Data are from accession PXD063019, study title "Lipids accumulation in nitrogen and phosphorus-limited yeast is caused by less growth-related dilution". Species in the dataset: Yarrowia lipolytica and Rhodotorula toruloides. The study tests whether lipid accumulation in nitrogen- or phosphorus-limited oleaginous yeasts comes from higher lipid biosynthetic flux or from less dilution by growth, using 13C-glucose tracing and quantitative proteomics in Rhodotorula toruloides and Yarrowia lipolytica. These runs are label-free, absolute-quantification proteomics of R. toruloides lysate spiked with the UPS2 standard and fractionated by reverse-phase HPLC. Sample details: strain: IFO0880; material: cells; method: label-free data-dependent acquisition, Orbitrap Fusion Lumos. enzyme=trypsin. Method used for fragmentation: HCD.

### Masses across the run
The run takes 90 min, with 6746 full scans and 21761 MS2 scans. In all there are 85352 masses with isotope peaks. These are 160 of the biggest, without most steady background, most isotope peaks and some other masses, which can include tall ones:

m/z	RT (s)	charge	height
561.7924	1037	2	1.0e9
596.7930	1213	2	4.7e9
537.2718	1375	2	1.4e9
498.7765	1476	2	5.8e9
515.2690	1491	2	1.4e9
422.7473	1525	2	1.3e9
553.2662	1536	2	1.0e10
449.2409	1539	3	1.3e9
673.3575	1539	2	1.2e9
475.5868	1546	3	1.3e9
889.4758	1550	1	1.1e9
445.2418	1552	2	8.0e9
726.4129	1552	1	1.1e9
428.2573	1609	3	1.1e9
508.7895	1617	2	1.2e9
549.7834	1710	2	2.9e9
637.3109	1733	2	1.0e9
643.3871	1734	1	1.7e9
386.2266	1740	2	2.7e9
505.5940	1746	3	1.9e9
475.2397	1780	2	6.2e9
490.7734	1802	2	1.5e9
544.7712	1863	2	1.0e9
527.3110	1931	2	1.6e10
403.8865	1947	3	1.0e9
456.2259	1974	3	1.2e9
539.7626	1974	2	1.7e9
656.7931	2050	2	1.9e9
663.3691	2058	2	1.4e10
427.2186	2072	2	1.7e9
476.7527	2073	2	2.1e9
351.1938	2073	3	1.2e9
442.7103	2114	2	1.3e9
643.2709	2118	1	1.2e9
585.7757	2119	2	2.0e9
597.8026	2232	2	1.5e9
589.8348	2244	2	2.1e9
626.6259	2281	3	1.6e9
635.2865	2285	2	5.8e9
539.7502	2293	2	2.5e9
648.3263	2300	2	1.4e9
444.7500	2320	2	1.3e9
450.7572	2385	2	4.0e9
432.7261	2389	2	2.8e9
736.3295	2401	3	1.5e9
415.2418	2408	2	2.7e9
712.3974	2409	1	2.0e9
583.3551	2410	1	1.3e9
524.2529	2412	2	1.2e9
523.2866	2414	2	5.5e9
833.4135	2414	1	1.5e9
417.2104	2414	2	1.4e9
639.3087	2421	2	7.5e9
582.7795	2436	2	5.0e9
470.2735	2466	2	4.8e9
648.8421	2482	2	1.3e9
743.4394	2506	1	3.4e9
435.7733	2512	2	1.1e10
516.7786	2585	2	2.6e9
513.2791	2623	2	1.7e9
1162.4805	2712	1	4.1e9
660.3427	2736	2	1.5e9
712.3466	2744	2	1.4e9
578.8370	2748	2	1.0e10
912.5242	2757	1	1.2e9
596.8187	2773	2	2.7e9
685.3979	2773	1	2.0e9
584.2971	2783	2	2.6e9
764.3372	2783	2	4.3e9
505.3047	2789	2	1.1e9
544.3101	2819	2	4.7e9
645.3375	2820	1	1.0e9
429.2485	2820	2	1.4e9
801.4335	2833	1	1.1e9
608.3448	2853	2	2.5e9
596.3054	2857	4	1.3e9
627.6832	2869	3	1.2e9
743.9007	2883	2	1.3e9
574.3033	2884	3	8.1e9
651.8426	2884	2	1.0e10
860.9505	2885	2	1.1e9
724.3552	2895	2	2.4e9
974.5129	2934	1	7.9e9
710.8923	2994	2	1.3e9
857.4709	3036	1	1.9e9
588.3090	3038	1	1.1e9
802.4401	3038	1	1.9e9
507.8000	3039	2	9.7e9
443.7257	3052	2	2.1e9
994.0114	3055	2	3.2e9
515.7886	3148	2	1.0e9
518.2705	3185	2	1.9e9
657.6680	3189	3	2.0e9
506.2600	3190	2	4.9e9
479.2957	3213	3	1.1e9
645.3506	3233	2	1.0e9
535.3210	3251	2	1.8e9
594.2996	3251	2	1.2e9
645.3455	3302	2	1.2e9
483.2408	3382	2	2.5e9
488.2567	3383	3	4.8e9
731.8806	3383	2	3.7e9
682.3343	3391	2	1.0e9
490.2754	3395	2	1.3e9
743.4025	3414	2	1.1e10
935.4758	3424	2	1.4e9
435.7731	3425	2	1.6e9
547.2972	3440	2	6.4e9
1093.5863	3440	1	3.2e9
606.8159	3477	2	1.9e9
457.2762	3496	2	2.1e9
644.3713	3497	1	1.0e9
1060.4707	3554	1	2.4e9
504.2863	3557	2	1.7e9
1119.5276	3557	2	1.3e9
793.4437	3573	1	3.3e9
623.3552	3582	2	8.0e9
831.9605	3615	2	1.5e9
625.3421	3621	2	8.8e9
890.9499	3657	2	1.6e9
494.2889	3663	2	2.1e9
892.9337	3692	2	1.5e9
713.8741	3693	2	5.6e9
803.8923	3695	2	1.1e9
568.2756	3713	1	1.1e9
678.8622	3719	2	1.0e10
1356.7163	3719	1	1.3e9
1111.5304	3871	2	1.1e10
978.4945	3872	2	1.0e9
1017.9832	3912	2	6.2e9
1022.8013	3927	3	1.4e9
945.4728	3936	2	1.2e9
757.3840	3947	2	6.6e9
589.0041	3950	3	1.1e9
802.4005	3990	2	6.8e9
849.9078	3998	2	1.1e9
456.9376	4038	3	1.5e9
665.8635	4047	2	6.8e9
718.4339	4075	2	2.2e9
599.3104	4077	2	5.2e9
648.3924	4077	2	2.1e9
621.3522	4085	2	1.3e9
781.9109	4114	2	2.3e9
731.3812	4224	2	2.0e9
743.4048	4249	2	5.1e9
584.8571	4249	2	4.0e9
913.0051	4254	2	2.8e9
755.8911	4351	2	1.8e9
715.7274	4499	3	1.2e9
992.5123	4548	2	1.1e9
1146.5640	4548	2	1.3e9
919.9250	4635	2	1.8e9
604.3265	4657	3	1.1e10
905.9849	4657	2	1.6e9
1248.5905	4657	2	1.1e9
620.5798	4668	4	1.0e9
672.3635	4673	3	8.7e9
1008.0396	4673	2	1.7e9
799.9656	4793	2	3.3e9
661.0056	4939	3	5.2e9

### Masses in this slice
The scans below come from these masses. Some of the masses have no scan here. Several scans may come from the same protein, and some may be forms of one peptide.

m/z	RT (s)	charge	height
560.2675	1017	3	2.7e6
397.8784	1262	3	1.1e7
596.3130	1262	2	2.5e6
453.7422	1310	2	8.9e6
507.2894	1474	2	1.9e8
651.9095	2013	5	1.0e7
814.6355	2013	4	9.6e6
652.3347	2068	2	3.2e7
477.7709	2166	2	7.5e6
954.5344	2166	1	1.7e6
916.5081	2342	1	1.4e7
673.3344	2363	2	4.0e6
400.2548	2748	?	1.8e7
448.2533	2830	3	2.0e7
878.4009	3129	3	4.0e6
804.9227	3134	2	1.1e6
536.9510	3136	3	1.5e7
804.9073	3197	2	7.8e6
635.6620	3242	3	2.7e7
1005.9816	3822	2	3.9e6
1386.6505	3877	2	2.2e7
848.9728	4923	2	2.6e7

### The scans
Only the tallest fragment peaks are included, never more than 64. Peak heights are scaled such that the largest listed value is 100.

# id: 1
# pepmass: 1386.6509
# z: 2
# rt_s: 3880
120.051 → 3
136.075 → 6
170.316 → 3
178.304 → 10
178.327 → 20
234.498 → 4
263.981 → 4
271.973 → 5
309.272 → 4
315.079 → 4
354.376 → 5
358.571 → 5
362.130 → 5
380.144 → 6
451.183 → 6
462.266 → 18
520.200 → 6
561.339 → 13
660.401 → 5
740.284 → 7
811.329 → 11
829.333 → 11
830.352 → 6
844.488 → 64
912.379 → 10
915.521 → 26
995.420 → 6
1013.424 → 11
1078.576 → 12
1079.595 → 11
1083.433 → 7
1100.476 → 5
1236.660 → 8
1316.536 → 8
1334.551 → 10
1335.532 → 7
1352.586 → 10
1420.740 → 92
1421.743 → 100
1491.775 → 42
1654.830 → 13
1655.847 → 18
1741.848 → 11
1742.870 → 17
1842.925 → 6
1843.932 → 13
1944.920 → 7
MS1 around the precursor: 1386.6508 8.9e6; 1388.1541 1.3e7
Marked peaks:
m/z 1421.743: y(14) 13C
m/z 1420.740: y(14)
m/z 844.488: y(8)
m/z 1491.775: y(15)
m/z 915.521: y(9)
m/z 462.266: y(4)
m/z 1655.847: y(16) 13C
m/z 561.339: y(5)
m/z 1654.830: y(16)
m/z 1078.576: y(10)
m/z 829.333: b(8)
m/z 1741.848: y(17)
m/z 1013.424: b(10)-H2O
m/z 811.329: b(8)-H2O
m/z 1352.586: b(13)
m/z 1334.551: b(13)-H2O
m/z 912.379: b(9)-H2O
m/z 1236.660: y(12)
m/z 740.284: b(7)-H2O
m/z 520.200: b(5)-H2O
m/z 380.144: b(3)
m/z 451.183: b(4)
m/z 1842.925: y(18)
m/z 136.075: Y immonium
m/z 362.130: b(3)-H2O
m/z 660.401: y(6)
Rank 1: DTYASYGATTSYAPSSAYAPSVVSTVR [high, 99%]
Protein: Rho-GAP domain-containing protein (FGENESH: predicted gene_2.329, A0A0K3C6L9)

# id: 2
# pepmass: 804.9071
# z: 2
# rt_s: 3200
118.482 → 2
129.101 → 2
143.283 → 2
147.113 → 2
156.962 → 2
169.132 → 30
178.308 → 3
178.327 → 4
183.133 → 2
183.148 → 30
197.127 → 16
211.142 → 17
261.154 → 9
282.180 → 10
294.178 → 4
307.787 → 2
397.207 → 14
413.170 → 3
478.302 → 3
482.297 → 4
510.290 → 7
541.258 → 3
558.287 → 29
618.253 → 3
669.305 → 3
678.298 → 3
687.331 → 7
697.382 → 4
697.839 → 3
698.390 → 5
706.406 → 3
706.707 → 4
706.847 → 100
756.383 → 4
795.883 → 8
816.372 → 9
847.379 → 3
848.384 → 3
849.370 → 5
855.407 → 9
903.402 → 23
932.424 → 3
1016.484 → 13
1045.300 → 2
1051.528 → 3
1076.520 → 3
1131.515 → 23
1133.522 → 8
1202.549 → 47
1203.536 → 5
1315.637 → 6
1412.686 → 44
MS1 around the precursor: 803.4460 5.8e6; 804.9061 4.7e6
Marked peaks:
m/z 706.847: y(13)++
m/z 1202.549: y(11)
m/z 1412.686: y(13)
m/z 169.132: a(2)
m/z 183.148: internal PI-CO
m/z 558.287: y(5)
m/z 1131.515: y(10)
m/z 903.402: y(8)
m/z 211.142: internal PI
m/z 197.127: b(2)
m/z 397.207: internal PIAD
m/z 1016.484: y(9)
m/z 282.180: internal PIA
m/z 261.154: y(2)
m/z 816.372: y(7)
m/z 510.290: internal PIADL
m/z 687.331: y(6)
m/z 1315.637: y(12)
m/z 756.383: y(14)++
m/z 294.178: b(3)
m/z 697.839: y(13)-H2O++
m/z 1051.528: b(10)
m/z 706.406: b(7)
m/z 478.302: b(5)
m/z 541.258: y(5)-NH3
m/z 129.101: y(1)-H2O
m/z 147.113: y(1)
Rank 1: PVPIADLSEEPAENK [high, 99%]
Protein: BY PROTMAP: gi|472582241|gb|EMS19937.1| RanBP1 domain containing protein [Rhodosporidium toruloides NP11] gi|647399656|emb|CDR44554.1| RHTO0S09e06150g1_1 [Rhodosporidium toruloides] (FGENESH: predicted gene_11.90, A0A0K3CLA5)

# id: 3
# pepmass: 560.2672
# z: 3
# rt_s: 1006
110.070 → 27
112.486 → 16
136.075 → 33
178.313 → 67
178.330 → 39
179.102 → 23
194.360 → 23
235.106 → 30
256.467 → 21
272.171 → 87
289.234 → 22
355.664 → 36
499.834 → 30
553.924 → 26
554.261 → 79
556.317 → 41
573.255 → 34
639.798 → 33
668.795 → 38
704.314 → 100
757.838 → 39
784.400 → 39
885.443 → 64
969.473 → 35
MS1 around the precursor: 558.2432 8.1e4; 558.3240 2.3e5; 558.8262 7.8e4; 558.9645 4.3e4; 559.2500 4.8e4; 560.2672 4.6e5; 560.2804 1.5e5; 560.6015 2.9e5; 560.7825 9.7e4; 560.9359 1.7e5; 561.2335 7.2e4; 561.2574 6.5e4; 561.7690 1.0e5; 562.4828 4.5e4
Marked peaks:
m/z 704.314: b(15)++
m/z 272.171: y(2)
m/z 554.261: precursor-H2O+++
m/z 556.317: b(6)
m/z 355.664: y(6)++
m/z 969.473: b(11)
m/z 573.255: y(5)
m/z 639.798: b(14)++
m/z 110.070: H immonium
Rank 1: RAASIGPGSGDHGDEPR [fairly high, 90%]
Protein: BY PROTMAP: gi|342319617|gb|EGU11564.1| putative Cyclin binding protein [Rhodotorula glutinis ATCC 204091] (FGENESH: predicted gene_6.109, A0A0K3CJJ1)

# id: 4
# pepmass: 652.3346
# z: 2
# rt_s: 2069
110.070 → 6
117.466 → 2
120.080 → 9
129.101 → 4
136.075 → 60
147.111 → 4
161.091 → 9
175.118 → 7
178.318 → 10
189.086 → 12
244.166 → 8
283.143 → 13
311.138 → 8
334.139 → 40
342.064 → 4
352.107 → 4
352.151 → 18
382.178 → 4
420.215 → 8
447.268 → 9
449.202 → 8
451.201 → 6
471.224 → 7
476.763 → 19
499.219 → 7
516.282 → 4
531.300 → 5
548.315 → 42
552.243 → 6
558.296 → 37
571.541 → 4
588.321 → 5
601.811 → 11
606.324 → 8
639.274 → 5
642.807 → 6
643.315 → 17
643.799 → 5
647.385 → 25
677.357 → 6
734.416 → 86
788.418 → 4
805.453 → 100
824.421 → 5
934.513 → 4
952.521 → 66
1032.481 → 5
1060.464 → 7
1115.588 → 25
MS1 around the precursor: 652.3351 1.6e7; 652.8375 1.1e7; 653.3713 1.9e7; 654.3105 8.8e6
Marked peaks:
m/z 805.453: y(8)
m/z 734.416: y(7)
m/z 952.521: y(9)
m/z 136.075: Y immonium
m/z 548.315: y(5)
m/z 334.139: b(3)-H2O
m/z 558.296: y(10)++
m/z 647.385: y(6)
m/z 1115.588: y(10)
m/z 476.763: y(9)++
m/z 352.151: b(3)
m/z 283.143: internal YF-CO
m/z 189.086: b(2)
m/z 601.811: y(11)++
m/z 120.080: F immonium
m/z 161.091: a(2)
m/z 447.268: y(4)
m/z 311.138: internal YF
m/z 499.219: b(4)
m/z 471.224: a(4)
m/z 552.243: b(5)-H2O
m/z 639.274: b(6)-H2O
m/z 934.513: y(9)-H2O
m/z 382.178: internal YFA
m/z 147.111: y(1)
m/z 129.101: y(1)-H2O
Rank 1: TSYFASVTSGRK [high, 99%]
Protein: BY PROTMAP: gi|342319617|gb|EGU11564.1| putative Cyclin binding protein [Rhodotorula glutinis ATCC 204091] (FGENESH: predicted gene_6.109, A0A0K3CJJ1)

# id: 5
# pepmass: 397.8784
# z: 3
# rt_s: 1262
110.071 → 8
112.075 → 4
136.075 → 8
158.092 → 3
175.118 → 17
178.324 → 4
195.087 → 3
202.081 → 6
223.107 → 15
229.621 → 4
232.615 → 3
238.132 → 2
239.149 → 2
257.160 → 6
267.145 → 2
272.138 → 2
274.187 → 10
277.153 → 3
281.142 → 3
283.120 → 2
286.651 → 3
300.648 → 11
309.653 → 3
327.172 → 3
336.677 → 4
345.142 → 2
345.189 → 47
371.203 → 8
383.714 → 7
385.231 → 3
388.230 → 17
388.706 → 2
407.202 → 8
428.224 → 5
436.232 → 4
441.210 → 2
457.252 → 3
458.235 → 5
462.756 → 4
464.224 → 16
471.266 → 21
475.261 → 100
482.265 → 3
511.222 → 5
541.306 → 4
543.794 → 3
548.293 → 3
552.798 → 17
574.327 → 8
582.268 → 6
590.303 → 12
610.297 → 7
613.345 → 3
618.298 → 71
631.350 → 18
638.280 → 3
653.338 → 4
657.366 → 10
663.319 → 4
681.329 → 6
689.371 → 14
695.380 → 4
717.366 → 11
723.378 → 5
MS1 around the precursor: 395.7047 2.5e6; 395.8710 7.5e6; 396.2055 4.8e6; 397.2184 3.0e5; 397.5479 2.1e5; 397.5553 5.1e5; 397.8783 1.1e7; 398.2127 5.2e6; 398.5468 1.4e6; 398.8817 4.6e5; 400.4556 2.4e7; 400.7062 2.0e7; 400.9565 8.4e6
Marked peaks:
m/z 475.261: y(4)
m/z 618.298: b(6)
m/z 471.266: y(9)++
m/z 631.350: y(6)
m/z 388.230: y(3)
m/z 552.798: y(10)++
m/z 175.118: y(1)
m/z 464.224: b(4)
m/z 223.107: a(2)
m/z 689.371: a(7)
m/z 590.303: a(6)
m/z 300.648: b(6)-H2O++
m/z 717.366: b(7)
m/z 274.187: y(2)
m/z 574.327: y(5)
m/z 136.075: Y immonium
m/z 407.202: b(3)
m/z 371.203: y(3)-NH3
m/z 257.160: y(2)-NH3
m/z 202.081: internal SN
m/z 458.235: y(4)-NH3
m/z 229.621: y(4)-NH3++
m/z 436.232: a(4)
m/z 462.756: y(9)-NH3++
m/z 543.794: y(10)-H2O++
m/z 158.092: y(1)-NH3
m/z 232.615: b(4)++
m/z 457.252: y(4)-H2O
m/z 281.142: b(5)++
m/z 613.345: y(6)-H2O
m/z 309.653: b(6)++
m/z 238.132: y(4)++
m/z 272.138: b(5)-H2O++
Rank 1: SYRGPGVSNVR [high, 99%]
Protein: L-2-hydroxyglutarate dehydrogenase, mitochondrial (FGENESH: predicted gene_12.165, A0A0K3CKF0)

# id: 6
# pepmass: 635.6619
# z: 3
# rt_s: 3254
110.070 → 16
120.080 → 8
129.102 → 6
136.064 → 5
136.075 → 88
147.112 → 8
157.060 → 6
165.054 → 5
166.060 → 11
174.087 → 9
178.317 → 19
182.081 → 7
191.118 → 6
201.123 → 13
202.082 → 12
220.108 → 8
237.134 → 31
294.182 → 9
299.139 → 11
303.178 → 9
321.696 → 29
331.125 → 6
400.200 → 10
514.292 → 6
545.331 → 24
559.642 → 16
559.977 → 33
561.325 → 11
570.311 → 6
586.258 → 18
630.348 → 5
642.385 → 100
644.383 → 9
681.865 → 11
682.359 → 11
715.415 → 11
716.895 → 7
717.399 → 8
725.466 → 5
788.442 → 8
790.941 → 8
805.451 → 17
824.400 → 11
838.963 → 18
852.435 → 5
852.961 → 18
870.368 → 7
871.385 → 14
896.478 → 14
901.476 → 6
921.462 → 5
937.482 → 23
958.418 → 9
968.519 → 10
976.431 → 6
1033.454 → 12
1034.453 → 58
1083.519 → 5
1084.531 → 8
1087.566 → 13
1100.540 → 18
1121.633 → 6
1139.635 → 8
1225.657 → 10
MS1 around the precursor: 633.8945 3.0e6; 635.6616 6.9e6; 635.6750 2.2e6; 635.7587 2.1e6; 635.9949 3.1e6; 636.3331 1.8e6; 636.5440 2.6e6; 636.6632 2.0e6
Marked peaks:
m/z 642.385: y(6)
m/z 136.075: Y immonium
m/z 321.696: y(6)++
m/z 545.331: y(5)
m/z 937.482: b(9)
m/z 1100.540: b(10)
m/z 805.451: y(7)
m/z 110.070: H immonium
m/z 201.123: internal SL
m/z 202.082: b(2)
m/z 824.400: b(8)
m/z 681.865: y(12)++
m/z 1225.657: y(11)
m/z 968.519: y(8)
m/z 174.087: a(2)
m/z 147.112: y(1)
m/z 129.102: y(1)-H2O
m/z 331.125: b(3)
m/z 1083.519: b(10)-NH3
Rank 1: NSEVIHSGIYYPPTSLK [high, 99%]
Protein: L-2-hydroxyglutarate dehydrogenase, mitochondrial (FGENESH: predicted gene_12.165, A0A0K3CKF0)

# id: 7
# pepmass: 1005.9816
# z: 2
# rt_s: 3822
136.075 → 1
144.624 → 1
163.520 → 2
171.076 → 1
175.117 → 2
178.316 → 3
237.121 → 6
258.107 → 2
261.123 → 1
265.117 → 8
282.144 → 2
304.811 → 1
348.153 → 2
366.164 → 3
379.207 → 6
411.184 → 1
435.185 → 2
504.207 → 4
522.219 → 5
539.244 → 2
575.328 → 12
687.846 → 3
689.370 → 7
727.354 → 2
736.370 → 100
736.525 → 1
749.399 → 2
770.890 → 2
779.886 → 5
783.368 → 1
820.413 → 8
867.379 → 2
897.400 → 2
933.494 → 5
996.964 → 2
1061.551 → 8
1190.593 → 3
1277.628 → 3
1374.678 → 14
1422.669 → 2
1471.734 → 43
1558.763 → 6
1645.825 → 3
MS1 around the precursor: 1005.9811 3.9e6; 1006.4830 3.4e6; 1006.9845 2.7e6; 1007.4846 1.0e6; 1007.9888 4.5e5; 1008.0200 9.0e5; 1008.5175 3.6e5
Marked peaks:
m/z 736.370: y(13)++
m/z 1471.734: y(13)
m/z 1374.678: y(12)
m/z 575.328: y(5)
m/z 1061.551: y(9)
m/z 820.413: y(7)
m/z 265.117: b(2)
m/z 689.370: y(6)
m/z 237.121: a(2)
m/z 1558.763: y(14)
m/z 379.207: y(3)
m/z 933.494: y(8)
m/z 779.886: y(14)++
m/z 522.219: b(5)-H2O
m/z 366.164: b(3)
m/z 1277.628: y(11)
m/z 1190.593: y(10)
m/z 687.846: y(12)++
m/z 175.117: y(1)
m/z 996.964: precursor-H2O++
m/z 348.153: b(3)-H2O
m/z 435.185: b(4)-H2O
m/z 258.107: internal EQ
m/z 539.244: internal PPSEQ
m/z 282.144: internal SPP
m/z 136.075: Y immonium
m/z 411.184: internal PPSE
Rank 1: TYTSSPPSEQIMNPVGFR [high, 99%]
Protein: Mannose-6-phosphate isomerase (FGENESH: predicted gene_1.213, A0A0K3C6T1)

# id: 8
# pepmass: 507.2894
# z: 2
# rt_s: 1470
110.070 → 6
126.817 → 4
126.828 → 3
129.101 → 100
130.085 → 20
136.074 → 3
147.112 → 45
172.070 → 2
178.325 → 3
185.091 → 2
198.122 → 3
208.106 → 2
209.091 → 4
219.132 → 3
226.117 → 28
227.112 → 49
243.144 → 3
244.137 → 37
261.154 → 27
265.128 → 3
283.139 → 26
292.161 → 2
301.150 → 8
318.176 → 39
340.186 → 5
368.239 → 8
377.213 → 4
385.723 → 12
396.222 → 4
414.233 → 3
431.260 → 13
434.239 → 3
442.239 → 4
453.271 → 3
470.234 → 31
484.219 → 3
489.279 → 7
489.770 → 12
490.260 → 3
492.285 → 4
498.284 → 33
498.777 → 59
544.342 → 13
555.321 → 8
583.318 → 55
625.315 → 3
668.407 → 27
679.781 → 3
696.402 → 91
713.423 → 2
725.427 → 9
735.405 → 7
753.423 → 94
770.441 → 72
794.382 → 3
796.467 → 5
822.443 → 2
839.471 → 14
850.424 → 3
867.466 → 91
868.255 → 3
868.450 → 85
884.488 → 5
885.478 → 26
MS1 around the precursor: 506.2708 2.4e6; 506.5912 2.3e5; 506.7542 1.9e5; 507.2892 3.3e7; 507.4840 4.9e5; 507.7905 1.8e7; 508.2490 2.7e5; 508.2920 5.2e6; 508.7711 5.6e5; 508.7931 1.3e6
Marked peaks:
m/z 129.101: y(1)-H2O
m/z 753.423: b(7)
m/z 696.402: b(6)
m/z 867.466: b(8)
m/z 770.441: y(7)
m/z 498.777: precursor-NH3++
m/z 583.318: b(5)
m/z 227.112: b(2)-NH3
m/z 147.112: y(1)
m/z 318.176: y(3)
m/z 244.137: b(2)
m/z 498.284: precursor-H2O++
m/z 470.234: b(4)
m/z 668.407: a(6)
m/z 261.154: y(2)
m/z 130.085: y(1)-NH3
m/z 839.471: a(8)
m/z 431.260: y(4)
m/z 544.342: y(5)
m/z 385.723: y(7)++
m/z 725.427: a(7)
m/z 301.150: y(3)-NH3
m/z 555.321: a(5)
m/z 735.405: b(7)-H2O
m/z 340.186: internal PEL
m/z 377.213: b(7)++
m/z 442.239: a(4)
m/z 414.233: y(4)-NH3
m/z 434.239: b(8)++
m/z 243.144: y(2)-H2O
m/z 453.271: internal PELL
m/z 292.161: b(5)++
m/z 172.070: internal GN
Rank 1: SRPELLGNK [high, 99%]
Protein: Mannose-6-phosphate isomerase (FGENESH: predicted gene_1.213, A0A0K3C6T1)

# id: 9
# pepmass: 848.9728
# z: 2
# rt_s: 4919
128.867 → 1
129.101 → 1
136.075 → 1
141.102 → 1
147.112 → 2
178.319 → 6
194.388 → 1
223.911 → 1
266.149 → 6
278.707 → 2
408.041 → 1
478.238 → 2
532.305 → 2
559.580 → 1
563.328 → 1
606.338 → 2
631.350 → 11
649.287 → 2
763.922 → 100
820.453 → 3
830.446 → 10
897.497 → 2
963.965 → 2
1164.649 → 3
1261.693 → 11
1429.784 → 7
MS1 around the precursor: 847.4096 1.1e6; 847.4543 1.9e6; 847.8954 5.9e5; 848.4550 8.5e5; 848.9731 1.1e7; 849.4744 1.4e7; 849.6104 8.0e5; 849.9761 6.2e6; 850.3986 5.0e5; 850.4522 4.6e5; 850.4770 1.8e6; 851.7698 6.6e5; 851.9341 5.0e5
Marked peaks:
m/z 763.922: y(16)++
m/z 631.350: y(13)++
m/z 1261.693: y(13)
m/z 1429.784: y(15)
m/z 266.149: internal APP
m/z 1164.649: y(12)
m/z 532.305: y(6)
m/z 147.112: y(1)
m/z 129.101: y(1)-H2O
Rank 1: VAPPAPPAVFAFAGSAVK [fairly high, 90%]
Protein: BY PROTMAP: gi|472582241|gb|EMS19937.1| RanBP1 domain containing protein [Rhodosporidium toruloides NP11] gi|647399656|emb|CDR44554.1| RHTO0S09e06150g1_1 [Rhodosporidium toruloides] (FGENESH: predicted gene_11.90, A0A0K3CLA5)

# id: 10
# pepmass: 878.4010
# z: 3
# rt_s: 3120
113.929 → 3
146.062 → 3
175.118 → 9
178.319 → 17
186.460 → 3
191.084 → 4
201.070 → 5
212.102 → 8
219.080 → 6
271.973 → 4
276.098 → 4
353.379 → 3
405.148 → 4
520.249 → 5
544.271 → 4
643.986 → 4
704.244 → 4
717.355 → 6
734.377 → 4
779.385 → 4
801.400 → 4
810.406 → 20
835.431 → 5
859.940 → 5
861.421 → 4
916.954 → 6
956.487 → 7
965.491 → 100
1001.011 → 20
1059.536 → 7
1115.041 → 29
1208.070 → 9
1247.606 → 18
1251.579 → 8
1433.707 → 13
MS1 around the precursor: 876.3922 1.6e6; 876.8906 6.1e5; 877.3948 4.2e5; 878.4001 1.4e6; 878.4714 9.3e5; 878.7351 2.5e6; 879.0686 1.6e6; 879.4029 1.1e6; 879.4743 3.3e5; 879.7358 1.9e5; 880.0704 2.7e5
Marked peaks:
m/z 965.491: y(20)++
m/z 1115.041: y(22)++
m/z 810.406: y(17)++
m/z 1001.011: y(21)++
m/z 1247.606: y(13)
m/z 1433.707: y(15)
m/z 175.118: y(1)
m/z 1208.070: y(24)++
m/z 1251.579: y(25)++
m/z 212.102: internal PN
m/z 956.487: y(20)-H2O++
m/z 1059.536: y(11)
m/z 219.080: b(2)
m/z 717.355: y(15)++
m/z 916.954: y(19)++
m/z 201.070: b(2)-H2O
m/z 520.249: y(6)
m/z 859.940: y(18)++
m/z 835.431: y(9)
m/z 734.377: y(8)
m/z 191.084: a(2)
m/z 801.400: y(17)-H2O++
m/z 276.098: b(3)
m/z 704.244: b(6)
m/z 405.148: b(4)
Rank 1: MSGEC[+125.0477]APNVSVSVSTSHTTISGGGSR [high, 99%]
Protein: Keratin, type II cytoskeletal 1 (KRT1, P04264, Homo sapiens) (or a close relative), a common contaminant

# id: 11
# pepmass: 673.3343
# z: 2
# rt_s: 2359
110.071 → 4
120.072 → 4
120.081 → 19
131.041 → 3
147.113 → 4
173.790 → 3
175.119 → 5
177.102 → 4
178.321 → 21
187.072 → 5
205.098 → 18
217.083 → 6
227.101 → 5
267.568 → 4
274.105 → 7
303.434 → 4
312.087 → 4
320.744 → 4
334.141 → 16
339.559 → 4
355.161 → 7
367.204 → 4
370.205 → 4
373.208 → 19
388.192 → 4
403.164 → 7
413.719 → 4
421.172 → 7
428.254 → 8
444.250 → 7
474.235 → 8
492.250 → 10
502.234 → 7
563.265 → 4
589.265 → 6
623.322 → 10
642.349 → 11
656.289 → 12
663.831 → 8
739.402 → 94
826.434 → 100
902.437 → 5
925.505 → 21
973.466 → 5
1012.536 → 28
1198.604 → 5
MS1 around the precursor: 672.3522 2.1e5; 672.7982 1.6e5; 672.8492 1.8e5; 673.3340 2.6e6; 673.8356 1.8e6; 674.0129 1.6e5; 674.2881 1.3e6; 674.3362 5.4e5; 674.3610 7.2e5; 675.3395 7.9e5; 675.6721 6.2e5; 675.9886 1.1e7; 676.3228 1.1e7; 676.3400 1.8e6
Marked peaks:
m/z 826.434: y(8)
m/z 739.402: y(7)
m/z 1012.536: y(10)
m/z 925.505: y(9)
m/z 373.208: y(3)
m/z 120.081: F immonium
m/z 205.098: b(2)
m/z 334.141: b(3)
m/z 642.349: y(6)
m/z 502.234: b(5)-H2O
m/z 403.164: b(4)-H2O
m/z 421.172: b(4)
m/z 274.105: internal GES
m/z 444.250: y(4)
m/z 217.083: internal ES
m/z 589.265: b(6)-H2O
m/z 973.466: b(10)
m/z 1198.604: y(12)
m/z 902.437: b(9)
m/z 187.072: internal GE
m/z 147.113: y(1)
m/z 370.205: y(7)++
m/z 177.102: a(2)
m/z 413.719: y(8)++
Rank 1: FGESVSPPTAPEK [high, 99%]
Protein: BY PROTMAP: gi|472582241|gb|EMS19937.1| RanBP1 domain containing protein [Rhodosporidium toruloides NP11] gi|647399656|emb|CDR44554.1| RHTO0S09e06150g1_1 [Rhodosporidium toruloides] (FGENESH: predicted gene_11.90, A0A0K3CLA5)

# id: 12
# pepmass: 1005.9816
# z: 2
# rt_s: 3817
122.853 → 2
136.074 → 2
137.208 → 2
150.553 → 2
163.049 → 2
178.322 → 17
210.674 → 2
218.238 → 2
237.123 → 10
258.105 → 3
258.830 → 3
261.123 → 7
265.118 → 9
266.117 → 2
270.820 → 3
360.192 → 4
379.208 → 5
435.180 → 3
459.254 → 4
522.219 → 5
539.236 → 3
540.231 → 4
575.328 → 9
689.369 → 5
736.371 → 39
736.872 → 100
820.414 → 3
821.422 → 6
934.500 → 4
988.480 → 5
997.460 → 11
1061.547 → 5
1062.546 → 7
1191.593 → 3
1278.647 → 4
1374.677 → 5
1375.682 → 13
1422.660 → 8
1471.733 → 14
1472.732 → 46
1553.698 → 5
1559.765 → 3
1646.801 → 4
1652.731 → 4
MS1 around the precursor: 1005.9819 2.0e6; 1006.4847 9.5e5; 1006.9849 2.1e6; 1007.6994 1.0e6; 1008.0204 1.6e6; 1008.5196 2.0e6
Same precursor as scan 7 and at about the same time. Recurring here: that scan's y(3), y(5), y(6), y(7), y(9), y(12), y(13) and y(13)++.
Marked peaks:
m/z 736.371: y(13)++
m/z 1471.733: y(13)
m/z 997.460: precursor-NH3++
m/z 237.123: a(2)
m/z 575.328: y(5)
m/z 265.118: b(2)
m/z 689.369: y(6)
m/z 522.219: b(5)-H2O
m/z 1374.677: y(12)
m/z 379.208: y(3)
m/z 1061.547: y(9)
m/z 540.231: b(5)
m/z 820.414: y(7)
m/z 136.074: Y immonium
Rank 1: TYTSSPPSEQIMNPVGFR [fairly high, 90%]
Protein: Mannose-6-phosphate isomerase (FGENESH: predicted gene_1.213, A0A0K3C6T1)

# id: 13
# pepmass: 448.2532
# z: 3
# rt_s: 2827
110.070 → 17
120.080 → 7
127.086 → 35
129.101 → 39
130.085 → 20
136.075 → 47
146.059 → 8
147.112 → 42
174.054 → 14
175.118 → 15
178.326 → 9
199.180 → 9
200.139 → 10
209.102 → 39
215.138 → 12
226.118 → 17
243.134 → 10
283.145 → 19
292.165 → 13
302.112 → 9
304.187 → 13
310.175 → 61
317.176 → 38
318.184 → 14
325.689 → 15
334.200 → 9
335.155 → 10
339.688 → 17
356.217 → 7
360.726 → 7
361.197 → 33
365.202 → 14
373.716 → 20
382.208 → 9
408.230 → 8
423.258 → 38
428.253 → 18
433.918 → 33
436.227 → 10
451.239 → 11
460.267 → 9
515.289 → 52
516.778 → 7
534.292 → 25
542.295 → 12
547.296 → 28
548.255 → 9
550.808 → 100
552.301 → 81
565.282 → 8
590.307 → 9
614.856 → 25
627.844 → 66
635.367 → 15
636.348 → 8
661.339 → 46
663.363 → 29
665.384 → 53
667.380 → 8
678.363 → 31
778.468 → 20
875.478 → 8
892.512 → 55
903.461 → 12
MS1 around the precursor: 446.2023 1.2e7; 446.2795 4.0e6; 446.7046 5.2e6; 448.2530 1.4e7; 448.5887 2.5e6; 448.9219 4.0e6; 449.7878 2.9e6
Marked peaks: nothing assigned
Rank 1: not identified

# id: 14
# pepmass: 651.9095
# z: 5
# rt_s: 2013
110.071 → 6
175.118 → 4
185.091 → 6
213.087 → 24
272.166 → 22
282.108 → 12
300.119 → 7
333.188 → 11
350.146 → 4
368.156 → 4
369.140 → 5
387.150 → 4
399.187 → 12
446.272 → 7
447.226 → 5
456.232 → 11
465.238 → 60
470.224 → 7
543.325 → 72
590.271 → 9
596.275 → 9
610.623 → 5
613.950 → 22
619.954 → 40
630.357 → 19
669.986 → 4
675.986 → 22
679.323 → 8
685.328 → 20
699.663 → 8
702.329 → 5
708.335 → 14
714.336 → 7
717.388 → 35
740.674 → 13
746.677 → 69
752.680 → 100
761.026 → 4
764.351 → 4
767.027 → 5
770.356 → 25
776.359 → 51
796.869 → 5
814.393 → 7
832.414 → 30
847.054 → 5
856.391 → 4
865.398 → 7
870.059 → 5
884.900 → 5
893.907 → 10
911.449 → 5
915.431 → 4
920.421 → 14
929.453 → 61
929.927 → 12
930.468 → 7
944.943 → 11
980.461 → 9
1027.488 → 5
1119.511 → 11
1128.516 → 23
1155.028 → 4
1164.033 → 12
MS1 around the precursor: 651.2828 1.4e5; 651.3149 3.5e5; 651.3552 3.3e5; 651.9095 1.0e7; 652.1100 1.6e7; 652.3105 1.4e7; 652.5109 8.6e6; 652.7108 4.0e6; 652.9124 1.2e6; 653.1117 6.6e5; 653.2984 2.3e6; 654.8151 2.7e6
Marked peaks:
m/z 752.680: b(23)+++
m/z 543.325: y(5)
m/z 465.238: y(9)++
m/z 776.359: b(24)+++
m/z 619.954: b(19)+++
m/z 717.388: y(7)
m/z 832.414: y(8)
m/z 213.087: b(2)-H2O
m/z 1128.516: b(23)++
m/z 272.166: y(5)++
m/z 685.328: b(21)+++
m/z 630.357: y(6)
m/z 920.421: b(19)-H2O++
m/z 399.187: internal PVSD
m/z 282.108: internal PDS-H2O
m/z 1164.033: b(24)++
m/z 333.188: y(3)
m/z 456.232: y(9)-H2O++
m/z 1119.511: b(23)-H2O++
m/z 893.907: b(18)++
m/z 596.275: b(18)+++
m/z 300.119: internal PDS
m/z 714.336: b(22)+++
m/z 865.398: b(17)++
m/z 446.272: y(4)
m/z 470.224: internal PSPTS
m/z 110.071: H immonium
m/z 185.091: internal PS
m/z 796.869: b(16)++
m/z 911.449: y(9)-H2O
m/z 847.054: b(26)+++
m/z 884.900: b(18)-H2O++
m/z 1027.488: b(21)++
m/z 350.146: b(3)-H2O
m/z 1155.028: b(24)-H2O++
m/z 368.156: b(3)
m/z 175.118: y(1)
m/z 856.391: b(17)-H2O++
m/z 387.150: internal PDSS
Rank 1: ETHGESARPSPTSSPAHGAPVSDAPDSSPISAR [high, 99%]
Protein: BY PROTMAP: gi|472587306|gb|EMS24805.1| DUF625 domain protein [Rhodosporidium toruloides NP11] gi|647401233|emb|CDR47330.1| RHTO0S14e02234g1_1 [Rhodosporidium toruloides] (FGENESH: predicted gene_2.593, A0A0K3C9I4)

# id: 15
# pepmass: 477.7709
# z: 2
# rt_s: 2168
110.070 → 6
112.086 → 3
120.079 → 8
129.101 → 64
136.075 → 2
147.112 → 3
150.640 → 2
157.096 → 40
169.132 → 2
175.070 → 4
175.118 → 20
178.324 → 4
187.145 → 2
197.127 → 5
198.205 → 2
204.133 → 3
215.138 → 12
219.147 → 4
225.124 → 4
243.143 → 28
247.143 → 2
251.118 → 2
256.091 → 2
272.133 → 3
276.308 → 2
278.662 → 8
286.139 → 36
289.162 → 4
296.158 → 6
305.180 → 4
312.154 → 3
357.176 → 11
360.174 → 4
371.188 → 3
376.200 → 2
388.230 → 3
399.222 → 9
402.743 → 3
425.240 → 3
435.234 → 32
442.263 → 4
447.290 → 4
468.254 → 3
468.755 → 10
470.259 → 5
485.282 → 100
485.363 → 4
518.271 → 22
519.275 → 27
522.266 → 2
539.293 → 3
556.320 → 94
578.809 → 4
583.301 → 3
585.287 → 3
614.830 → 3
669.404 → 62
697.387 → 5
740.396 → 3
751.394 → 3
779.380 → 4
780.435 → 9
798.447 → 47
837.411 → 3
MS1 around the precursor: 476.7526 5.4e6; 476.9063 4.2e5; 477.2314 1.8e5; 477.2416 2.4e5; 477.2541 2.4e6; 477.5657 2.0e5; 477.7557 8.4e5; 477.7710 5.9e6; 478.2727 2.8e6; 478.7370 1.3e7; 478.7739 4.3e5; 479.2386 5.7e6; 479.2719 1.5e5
Marked peaks:
m/z 485.282: y(4)
m/z 556.320: y(5)
m/z 129.101: a(2)
m/z 669.404: y(6)
m/z 798.447: y(7)
m/z 157.096: b(2)
m/z 286.139: b(3)
m/z 243.143: y(4)++
m/z 175.118: y(1)
m/z 399.222: b(4)
m/z 780.435: b(8)
m/z 278.662: y(5)++
m/z 197.127: internal PV
m/z 470.259: b(5)
m/z 442.263: a(5)
m/z 289.162: y(2)
m/z 388.230: y(3)
m/z 539.293: y(5)-NH3
m/z 468.254: y(4)-NH3
m/z 272.133: y(2)-NH3
m/z 112.086: R-NH3 immonium
m/z 169.132: internal PV-CO
Rank 1: GVEIAPVNR [high, 99%]
Protein: BY PROTMAP: gi|647394756|emb|CDR35990.1| RHTO0S01e11694g1_1 [Rhodosporidium toruloides] (FGENESH: predicted gene_2.377, A0A0K3C9N5)

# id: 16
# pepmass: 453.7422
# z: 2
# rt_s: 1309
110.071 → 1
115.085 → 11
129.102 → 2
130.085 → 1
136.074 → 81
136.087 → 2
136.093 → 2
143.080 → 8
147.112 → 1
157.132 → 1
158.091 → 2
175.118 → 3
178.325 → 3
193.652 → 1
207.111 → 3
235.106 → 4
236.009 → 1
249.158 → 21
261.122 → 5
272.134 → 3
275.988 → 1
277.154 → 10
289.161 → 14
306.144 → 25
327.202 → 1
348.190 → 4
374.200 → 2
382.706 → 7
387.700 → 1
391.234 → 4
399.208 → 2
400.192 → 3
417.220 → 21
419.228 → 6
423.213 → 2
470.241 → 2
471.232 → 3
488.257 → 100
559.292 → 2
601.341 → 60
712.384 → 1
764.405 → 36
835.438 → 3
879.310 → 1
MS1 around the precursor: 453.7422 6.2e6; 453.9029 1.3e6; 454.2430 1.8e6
Marked peaks:
m/z 488.257: y(5)
m/z 136.074: Y immonium
m/z 601.341: y(6)
m/z 764.405: y(7)
m/z 306.144: b(3)
m/z 417.220: y(4)
m/z 249.158: internal YL-CO
m/z 289.161: y(3)
m/z 115.085: a(2)
m/z 277.154: internal YL
m/z 143.080: b(2)
m/z 382.706: y(7)++
m/z 419.228: b(4)
m/z 348.190: internal AYL
m/z 391.234: a(4)
m/z 235.106: internal AY
m/z 400.192: y(4)-NH3
m/z 272.134: y(3)-NH3
m/z 207.111: internal AY-CO
m/z 175.118: y(1)
m/z 471.232: y(5)-NH3
m/z 835.438: y(8)
m/z 399.208: y(4)-H2O
m/z 158.091: y(1)-NH3
Rank 1: AAYLAQGGR [high, 99%]
Protein: BY PROTMAP: gi|342319617|gb|EGU11564.1| putative Cyclin binding protein [Rhodotorula glutinis ATCC 204091] (FGENESH: predicted gene_6.109, A0A0K3CJJ1)

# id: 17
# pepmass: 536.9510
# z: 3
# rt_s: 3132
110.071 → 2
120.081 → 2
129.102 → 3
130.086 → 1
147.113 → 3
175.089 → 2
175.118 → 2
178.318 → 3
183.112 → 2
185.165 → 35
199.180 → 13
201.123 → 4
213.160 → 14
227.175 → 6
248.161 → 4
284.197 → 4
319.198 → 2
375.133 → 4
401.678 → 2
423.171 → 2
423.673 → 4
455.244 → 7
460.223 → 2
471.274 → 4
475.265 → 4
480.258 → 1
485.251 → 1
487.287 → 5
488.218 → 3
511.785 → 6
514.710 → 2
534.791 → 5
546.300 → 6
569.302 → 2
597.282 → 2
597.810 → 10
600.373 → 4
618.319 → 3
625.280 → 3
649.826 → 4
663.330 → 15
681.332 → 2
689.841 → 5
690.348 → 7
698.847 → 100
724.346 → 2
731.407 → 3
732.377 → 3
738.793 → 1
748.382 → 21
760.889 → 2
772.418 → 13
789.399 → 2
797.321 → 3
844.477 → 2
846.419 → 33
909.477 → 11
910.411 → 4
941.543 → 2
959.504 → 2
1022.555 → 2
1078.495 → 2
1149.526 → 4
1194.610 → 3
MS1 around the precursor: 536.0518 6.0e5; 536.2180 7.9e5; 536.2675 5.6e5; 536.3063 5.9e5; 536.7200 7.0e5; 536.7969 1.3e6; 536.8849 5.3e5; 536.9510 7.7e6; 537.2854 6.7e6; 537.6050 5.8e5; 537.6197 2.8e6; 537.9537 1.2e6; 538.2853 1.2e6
Marked peaks:
m/z 698.847: y(14)++
m/z 185.165: a(2)
m/z 748.382: y(15)++
m/z 663.330: y(13)++
m/z 213.160: b(2)
m/z 772.418: y(8)
m/z 909.477: y(9)
m/z 597.810: y(12)++
m/z 690.348: y(14)-H2O++ 13C
m/z 455.244: y(9)++
m/z 511.785: y(10)++
m/z 487.287: y(5)
m/z 689.841: y(14)-H2O++
m/z 600.373: y(6)
m/z 284.197: b(3)
m/z 248.161: y(2)
m/z 375.133: internal AMGD
m/z 147.113: y(1)
m/z 129.102: y(1)-H2O
m/z 1194.610: y(12)
m/z 569.302: y(11)++
m/z 319.198: y(3)
m/z 1022.555: y(10)
m/z 110.071: H immonium
m/z 130.086: y(1)-NH3
Rank 1: IVAMGDIHGDLPAATK [high, 99%]
Protein: Metallo-dependent phosphatase-like protein (FGENESH: predicted gene_1.708, A0A0K3C8B7)

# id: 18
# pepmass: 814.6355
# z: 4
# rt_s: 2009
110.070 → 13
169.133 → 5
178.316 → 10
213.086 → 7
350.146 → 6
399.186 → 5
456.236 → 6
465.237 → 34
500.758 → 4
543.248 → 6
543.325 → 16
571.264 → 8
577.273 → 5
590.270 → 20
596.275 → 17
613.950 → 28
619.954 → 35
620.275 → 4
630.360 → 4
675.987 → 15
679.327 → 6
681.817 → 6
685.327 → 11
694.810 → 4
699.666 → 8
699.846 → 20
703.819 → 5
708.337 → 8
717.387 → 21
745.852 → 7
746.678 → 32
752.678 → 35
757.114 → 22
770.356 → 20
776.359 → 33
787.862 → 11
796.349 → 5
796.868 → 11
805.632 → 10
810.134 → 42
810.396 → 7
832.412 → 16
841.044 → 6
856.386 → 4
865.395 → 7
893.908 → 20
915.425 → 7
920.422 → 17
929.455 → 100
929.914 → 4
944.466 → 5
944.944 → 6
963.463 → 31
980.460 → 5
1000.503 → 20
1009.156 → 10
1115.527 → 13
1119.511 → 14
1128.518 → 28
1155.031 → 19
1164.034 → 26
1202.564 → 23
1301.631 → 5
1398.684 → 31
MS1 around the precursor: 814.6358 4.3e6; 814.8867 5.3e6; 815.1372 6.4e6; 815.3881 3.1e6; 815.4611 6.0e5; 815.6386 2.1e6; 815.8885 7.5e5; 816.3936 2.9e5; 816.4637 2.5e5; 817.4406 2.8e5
The same neutral mass as scan 14, at another charge and at about the same time. Shared peaks include that scan's b(23)+++, b(24)++, b(24)+++, y(5), y(6), y(7), y(8) and y(9)++.
Marked peaks:
m/z 810.134: precursor-H2O++++
m/z 619.954: b(19)+++
m/z 752.678: b(23)+++
m/z 465.237: y(9)++
m/z 776.359: b(24)+++
m/z 963.463: y(30)+++
m/z 1398.684: y(14)
m/z 1128.518: b(23)++
m/z 1164.034: b(24)++
m/z 1202.564: y(12)
m/z 757.114: y(31)++++
m/z 717.387: y(7)
m/z 1000.503: y(10)
m/z 699.846: y(14)++
m/z 893.908: b(18)++
m/z 1155.031: b(24)-H2O++
m/z 596.275: b(18)+++
m/z 920.422: b(19)-H2O++
m/z 543.325: y(5)
m/z 832.412: y(8)
m/z 1119.511: b(23)-H2O++
m/z 110.070: H immonium
m/z 1115.527: y(11)
m/z 796.868: b(16)++
m/z 685.327: b(21)+++
m/z 787.862: b(16)-H2O++
m/z 1009.156: y(31)+++
m/z 865.395: b(17)++
m/z 213.086: b(2)-H2O
m/z 350.146: b(3)-H2O
m/z 456.236: y(9)-H2O++
m/z 399.186: internal PVSD
m/z 1301.631: y(13)
m/z 577.273: b(17)+++
m/z 703.819: b(14)-H2O++
m/z 856.386: b(17)-H2O++
m/z 630.360: y(6)
m/z 500.758: y(10)++
Rank 1: ETHGESARPSPTSSPAHGAPVSDAPDSSPISAR [high, 99%]
Protein: BY PROTMAP: gi|472587306|gb|EMS24805.1| DUF625 domain protein [Rhodosporidium toruloides NP11] gi|647401233|emb|CDR47330.1| RHTO0S14e02234g1_1 [Rhodosporidium toruloides] (FGENESH: predicted gene_2.593, A0A0K3C9I4)

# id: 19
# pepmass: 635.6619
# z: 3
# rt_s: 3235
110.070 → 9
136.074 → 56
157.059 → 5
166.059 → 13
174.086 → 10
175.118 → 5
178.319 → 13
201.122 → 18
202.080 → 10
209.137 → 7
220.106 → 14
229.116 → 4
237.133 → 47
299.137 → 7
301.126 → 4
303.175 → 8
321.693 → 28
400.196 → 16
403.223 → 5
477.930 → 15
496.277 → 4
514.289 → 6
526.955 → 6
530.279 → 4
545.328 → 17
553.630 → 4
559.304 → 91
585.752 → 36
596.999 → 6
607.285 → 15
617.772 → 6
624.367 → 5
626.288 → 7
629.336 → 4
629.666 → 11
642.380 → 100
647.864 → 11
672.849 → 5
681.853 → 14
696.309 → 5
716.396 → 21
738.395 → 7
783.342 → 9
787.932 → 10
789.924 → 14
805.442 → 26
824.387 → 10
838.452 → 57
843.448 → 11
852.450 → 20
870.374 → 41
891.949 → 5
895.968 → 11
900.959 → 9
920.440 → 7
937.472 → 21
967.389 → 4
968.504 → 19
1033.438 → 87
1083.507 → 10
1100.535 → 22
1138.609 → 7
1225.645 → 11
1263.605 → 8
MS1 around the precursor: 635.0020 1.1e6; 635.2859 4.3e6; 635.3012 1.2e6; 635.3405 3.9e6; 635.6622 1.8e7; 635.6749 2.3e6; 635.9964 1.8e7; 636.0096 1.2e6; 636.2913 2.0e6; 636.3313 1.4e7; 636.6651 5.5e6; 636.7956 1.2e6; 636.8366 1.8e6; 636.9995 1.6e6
The same precursor as scan 6 and at about the same time. Recurring here: that scan's b(10), y(5), y(6), y(6)++, y(7), y(8), y(11) and y(12)++.
Marked peaks:
m/z 642.380: y(6)
m/z 136.074: Y immonium
m/z 321.693: y(6)++
m/z 805.442: y(7)
m/z 1100.535: b(10)
m/z 937.472: b(9)
m/z 852.450: y(15)++
m/z 968.504: y(8)
m/z 201.122: internal SL
m/z 545.328: y(5)
m/z 681.853: y(12)++
m/z 895.968: y(16)++
m/z 1225.645: y(11)
m/z 843.448: y(15)-H2O++
m/z 824.387: b(8)
m/z 202.080: b(2)
m/z 1083.507: b(10)-NH3
m/z 787.932: y(14)++
m/z 174.086: a(2)
m/z 110.070: H immonium
m/z 1263.605: b(11)
m/z 920.440: b(9)-NH3
m/z 1138.609: y(10)
m/z 738.395: y(13)++
m/z 403.223: y(7)++
m/z 624.367: y(6)-H2O
m/z 672.849: y(12)-H2O++
m/z 496.277: internal PPTSL
m/z 229.116: internal EV
Rank 1: NSEVIHSGIYYPPTSLK [high, 99%]
Protein: L-2-hydroxyglutarate dehydrogenase, mitochondrial (FGENESH: predicted gene_12.165, A0A0K3CKF0)
Likely co-fragmented peptide: VHYSSMFDAGR (2+, m/z 635.29): y(1) 175.118, b(2) 237.133, y(3) 303.175, b(3) 400.196, y(6) 696.309, y(7) 783.342, y(8) 870.374, b(8) 967.389, y(9) 1033.438

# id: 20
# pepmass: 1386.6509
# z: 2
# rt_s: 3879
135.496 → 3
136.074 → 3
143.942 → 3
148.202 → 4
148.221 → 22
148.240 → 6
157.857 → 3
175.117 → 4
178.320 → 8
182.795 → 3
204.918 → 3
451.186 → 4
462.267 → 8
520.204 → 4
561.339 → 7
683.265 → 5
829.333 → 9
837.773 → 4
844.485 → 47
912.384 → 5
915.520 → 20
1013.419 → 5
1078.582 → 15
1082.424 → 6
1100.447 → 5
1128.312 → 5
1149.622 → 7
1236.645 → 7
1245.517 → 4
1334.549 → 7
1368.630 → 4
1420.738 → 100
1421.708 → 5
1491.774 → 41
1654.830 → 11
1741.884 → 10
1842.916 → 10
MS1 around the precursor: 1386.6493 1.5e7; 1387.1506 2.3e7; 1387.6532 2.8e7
Same precursor as scan 1 and at about the same time. Recurring here: that scan's y(9), y(10), y(12), y(14), y(15), y(16), y(17) and y(18).
Marked peaks:
m/z 1420.738: y(14)
m/z 844.485: y(8)
m/z 1491.774: y(15)
m/z 915.520: y(9)
m/z 1078.582: y(10)
m/z 1654.830: y(16)
m/z 1741.884: y(17)
m/z 1842.916: y(18)
m/z 829.333: b(8)
m/z 462.267: y(4)
m/z 1149.622: y(11)
m/z 561.339: y(5)
m/z 1236.645: y(12)
m/z 1334.549: b(13)-H2O
m/z 1013.419: b(10)-H2O
m/z 1100.447: b(11)-H2O
m/z 683.265: b(6)-H2O
m/z 175.117: y(1)
m/z 520.204: b(5)-H2O
m/z 451.186: b(4)
m/z 136.074: Y immonium
Rank 1: DTYASYGATTSYAPSSAYAPSVVSTVR [high, 99%]
Protein: Rho-GAP domain-containing protein (FGENESH: predicted gene_2.329, A0A0K3C6L9)

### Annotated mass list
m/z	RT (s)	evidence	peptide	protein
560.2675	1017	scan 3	RAASIGPGSGDHGDEPR	BY PROTMAP: gi|342319617|gb|EGU11564.1| putative Cyclin binding protein [Rhodotorula glutinis ATCC 204091] (A0A0K3CJJ1)
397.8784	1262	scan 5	SYRGPGVSNVR	L-2-hydroxyglutarate dehydrogenase, mitochondrial (A0A0K3CKF0)
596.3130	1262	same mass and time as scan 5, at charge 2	SYRGPGVSNVR	L-2-hydroxyglutarate dehydrogenase, mitochondrial (A0A0K3CKF0)
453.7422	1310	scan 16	AAYLAQGGR	BY PROTMAP: gi|342319617|gb|EGU11564.1| putative Cyclin binding protein [Rhodotorula glutinis ATCC 204091] (A0A0K3CJJ1)
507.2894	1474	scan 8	SRPELLGNK	Mannose-6-phosphate isomerase (A0A0K3C6T1)
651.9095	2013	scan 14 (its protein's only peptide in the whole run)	ETHGESARPSPTSSPAHGAPVSDAPDSSPISAR	BY PROTMAP: gi|472587306|gb|EMS24805.1| DUF625 domain protein [Rhodosporidium toruloides NP11] gi|647401233|emb|CDR47330.1| RHTO0S14e02234g1_1 [Rhodosporidium toruloides] (A0A0K3C9I4) (rests on one peptide)
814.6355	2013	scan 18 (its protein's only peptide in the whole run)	ETHGESARPSPTSSPAHGAPVSDAPDSSPISAR	BY PROTMAP: gi|472587306|gb|EMS24805.1| DUF625 domain protein [Rhodosporidium toruloides NP11] gi|647401233|emb|CDR47330.1| RHTO0S14e02234g1_1 [Rhodosporidium toruloides] (A0A0K3C9I4) (rests on one peptide)
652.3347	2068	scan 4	TSYFASVTSGRK	BY PROTMAP: gi|342319617|gb|EGU11564.1| putative Cyclin binding protein [Rhodotorula glutinis ATCC 204091] (A0A0K3CJJ1)
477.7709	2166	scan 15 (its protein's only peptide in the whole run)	GVEIAPVNR	BY PROTMAP: gi|647394756|emb|CDR35990.1| RHTO0S01e11694g1_1 [Rhodosporidium toruloides] (A0A0K3C9N5) (rests on one peptide)
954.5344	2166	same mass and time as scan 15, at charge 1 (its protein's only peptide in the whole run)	GVEIAPVNR	BY PROTMAP: gi|647394756|emb|CDR35990.1| RHTO0S01e11694g1_1 [Rhodosporidium toruloides] (A0A0K3C9N5) (rests on one peptide)
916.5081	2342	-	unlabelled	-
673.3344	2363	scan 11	FGESVSPPTAPEK	BY PROTMAP: gi|472582241|gb|EMS19937.1| RanBP1 domain containing protein [Rhodosporidium toruloides NP11] gi|647399656|emb|CDR44554.1| RHTO0S09e06150g1_1 [Rhodosporidium toruloides] (A0A0K3CLA5)
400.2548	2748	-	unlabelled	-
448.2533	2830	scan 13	unlabelled	-
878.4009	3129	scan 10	MSGEC[+125.0477]APNVSVSVSTSHTTISGGGSR	KRT1 of Homo sapiens (or a close relative), a contaminant
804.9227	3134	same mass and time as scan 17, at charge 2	IVAMGDIHGDLPAATK	Metallo-dependent phosphatase-like protein (A0A0K3C8B7)
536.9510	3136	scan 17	IVAMGDIHGDLPAATK	Metallo-dependent phosphatase-like protein (A0A0K3C8B7)
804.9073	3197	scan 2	PVPIADLSEEPAENK	BY PROTMAP: gi|472582241|gb|EMS19937.1| RanBP1 domain containing protein [Rhodosporidium toruloides NP11] gi|647399656|emb|CDR44554.1| RHTO0S09e06150g1_1 [Rhodosporidium toruloides] (A0A0K3CLA5)
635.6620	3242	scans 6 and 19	NSEVIHSGIYYPPTSLK	L-2-hydroxyglutarate dehydrogenase, mitochondrial (A0A0K3CKF0)
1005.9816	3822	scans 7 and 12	TYTSSPPSEQIMNPVGFR	Mannose-6-phosphate isomerase (A0A0K3C6T1)
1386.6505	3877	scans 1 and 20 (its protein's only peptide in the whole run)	DTYASYGATTSYAPSSAYAPSVVSTVR	Rho-GAP domain-containing protein (A0A0K3C6L9) (rests on one peptide)
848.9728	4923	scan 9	VAPPAPPAVFAFAGSAVK	BY PROTMAP: gi|472582241|gb|EMS19937.1| RanBP1 domain containing protein [Rhodosporidium toruloides NP11] gi|647399656|emb|CDR44554.1| RHTO0S09e06150g1_1 [Rhodosporidium toruloides] (A0A0K3CLA5)

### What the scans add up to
- Scans 2, 9 and 11: 3 peptides of BY PROTMAP: gi|472582241|gb|EMS19937.1| RanBP1 domain containing protein [Rhodosporidium toruloides NP11] gi|647399656|emb|CDR44554.1| RHTO0S09e06150g1_1 [Rhodosporidium toruloides] (FGENESH: predicted gene_11.90, A0A0K3CLA5). These scans cover residues 301-333 and 421-433 of its 825 residues.
- Scans 3, 4 and 16: 3 peptides of BY PROTMAP: gi|342319617|gb|EGU11564.1| putative Cyclin binding protein [Rhodotorula glutinis ATCC 204091] (FGENESH: predicted gene_6.109, A0A0K3CJJ1). These scans cover residues 430-438, 815-831 and 1371-1382 of its 2193 residues.
- Scans 5, 6 and 19: 2 peptides of L-2-hydroxyglutarate dehydrogenase, mitochondrial (FGENESH: predicted gene_12.165, A0A0K3CKF0). These scans cover residues 62-78 and 275-285 of its 447 residues.
- Scans 7, 8 and 12: 2 peptides of Mannose-6-phosphate isomerase (FGENESH: predicted gene_1.213, A0A0K3C6T1). These scans cover residues 74-82 and 313-330 of its 425 residues.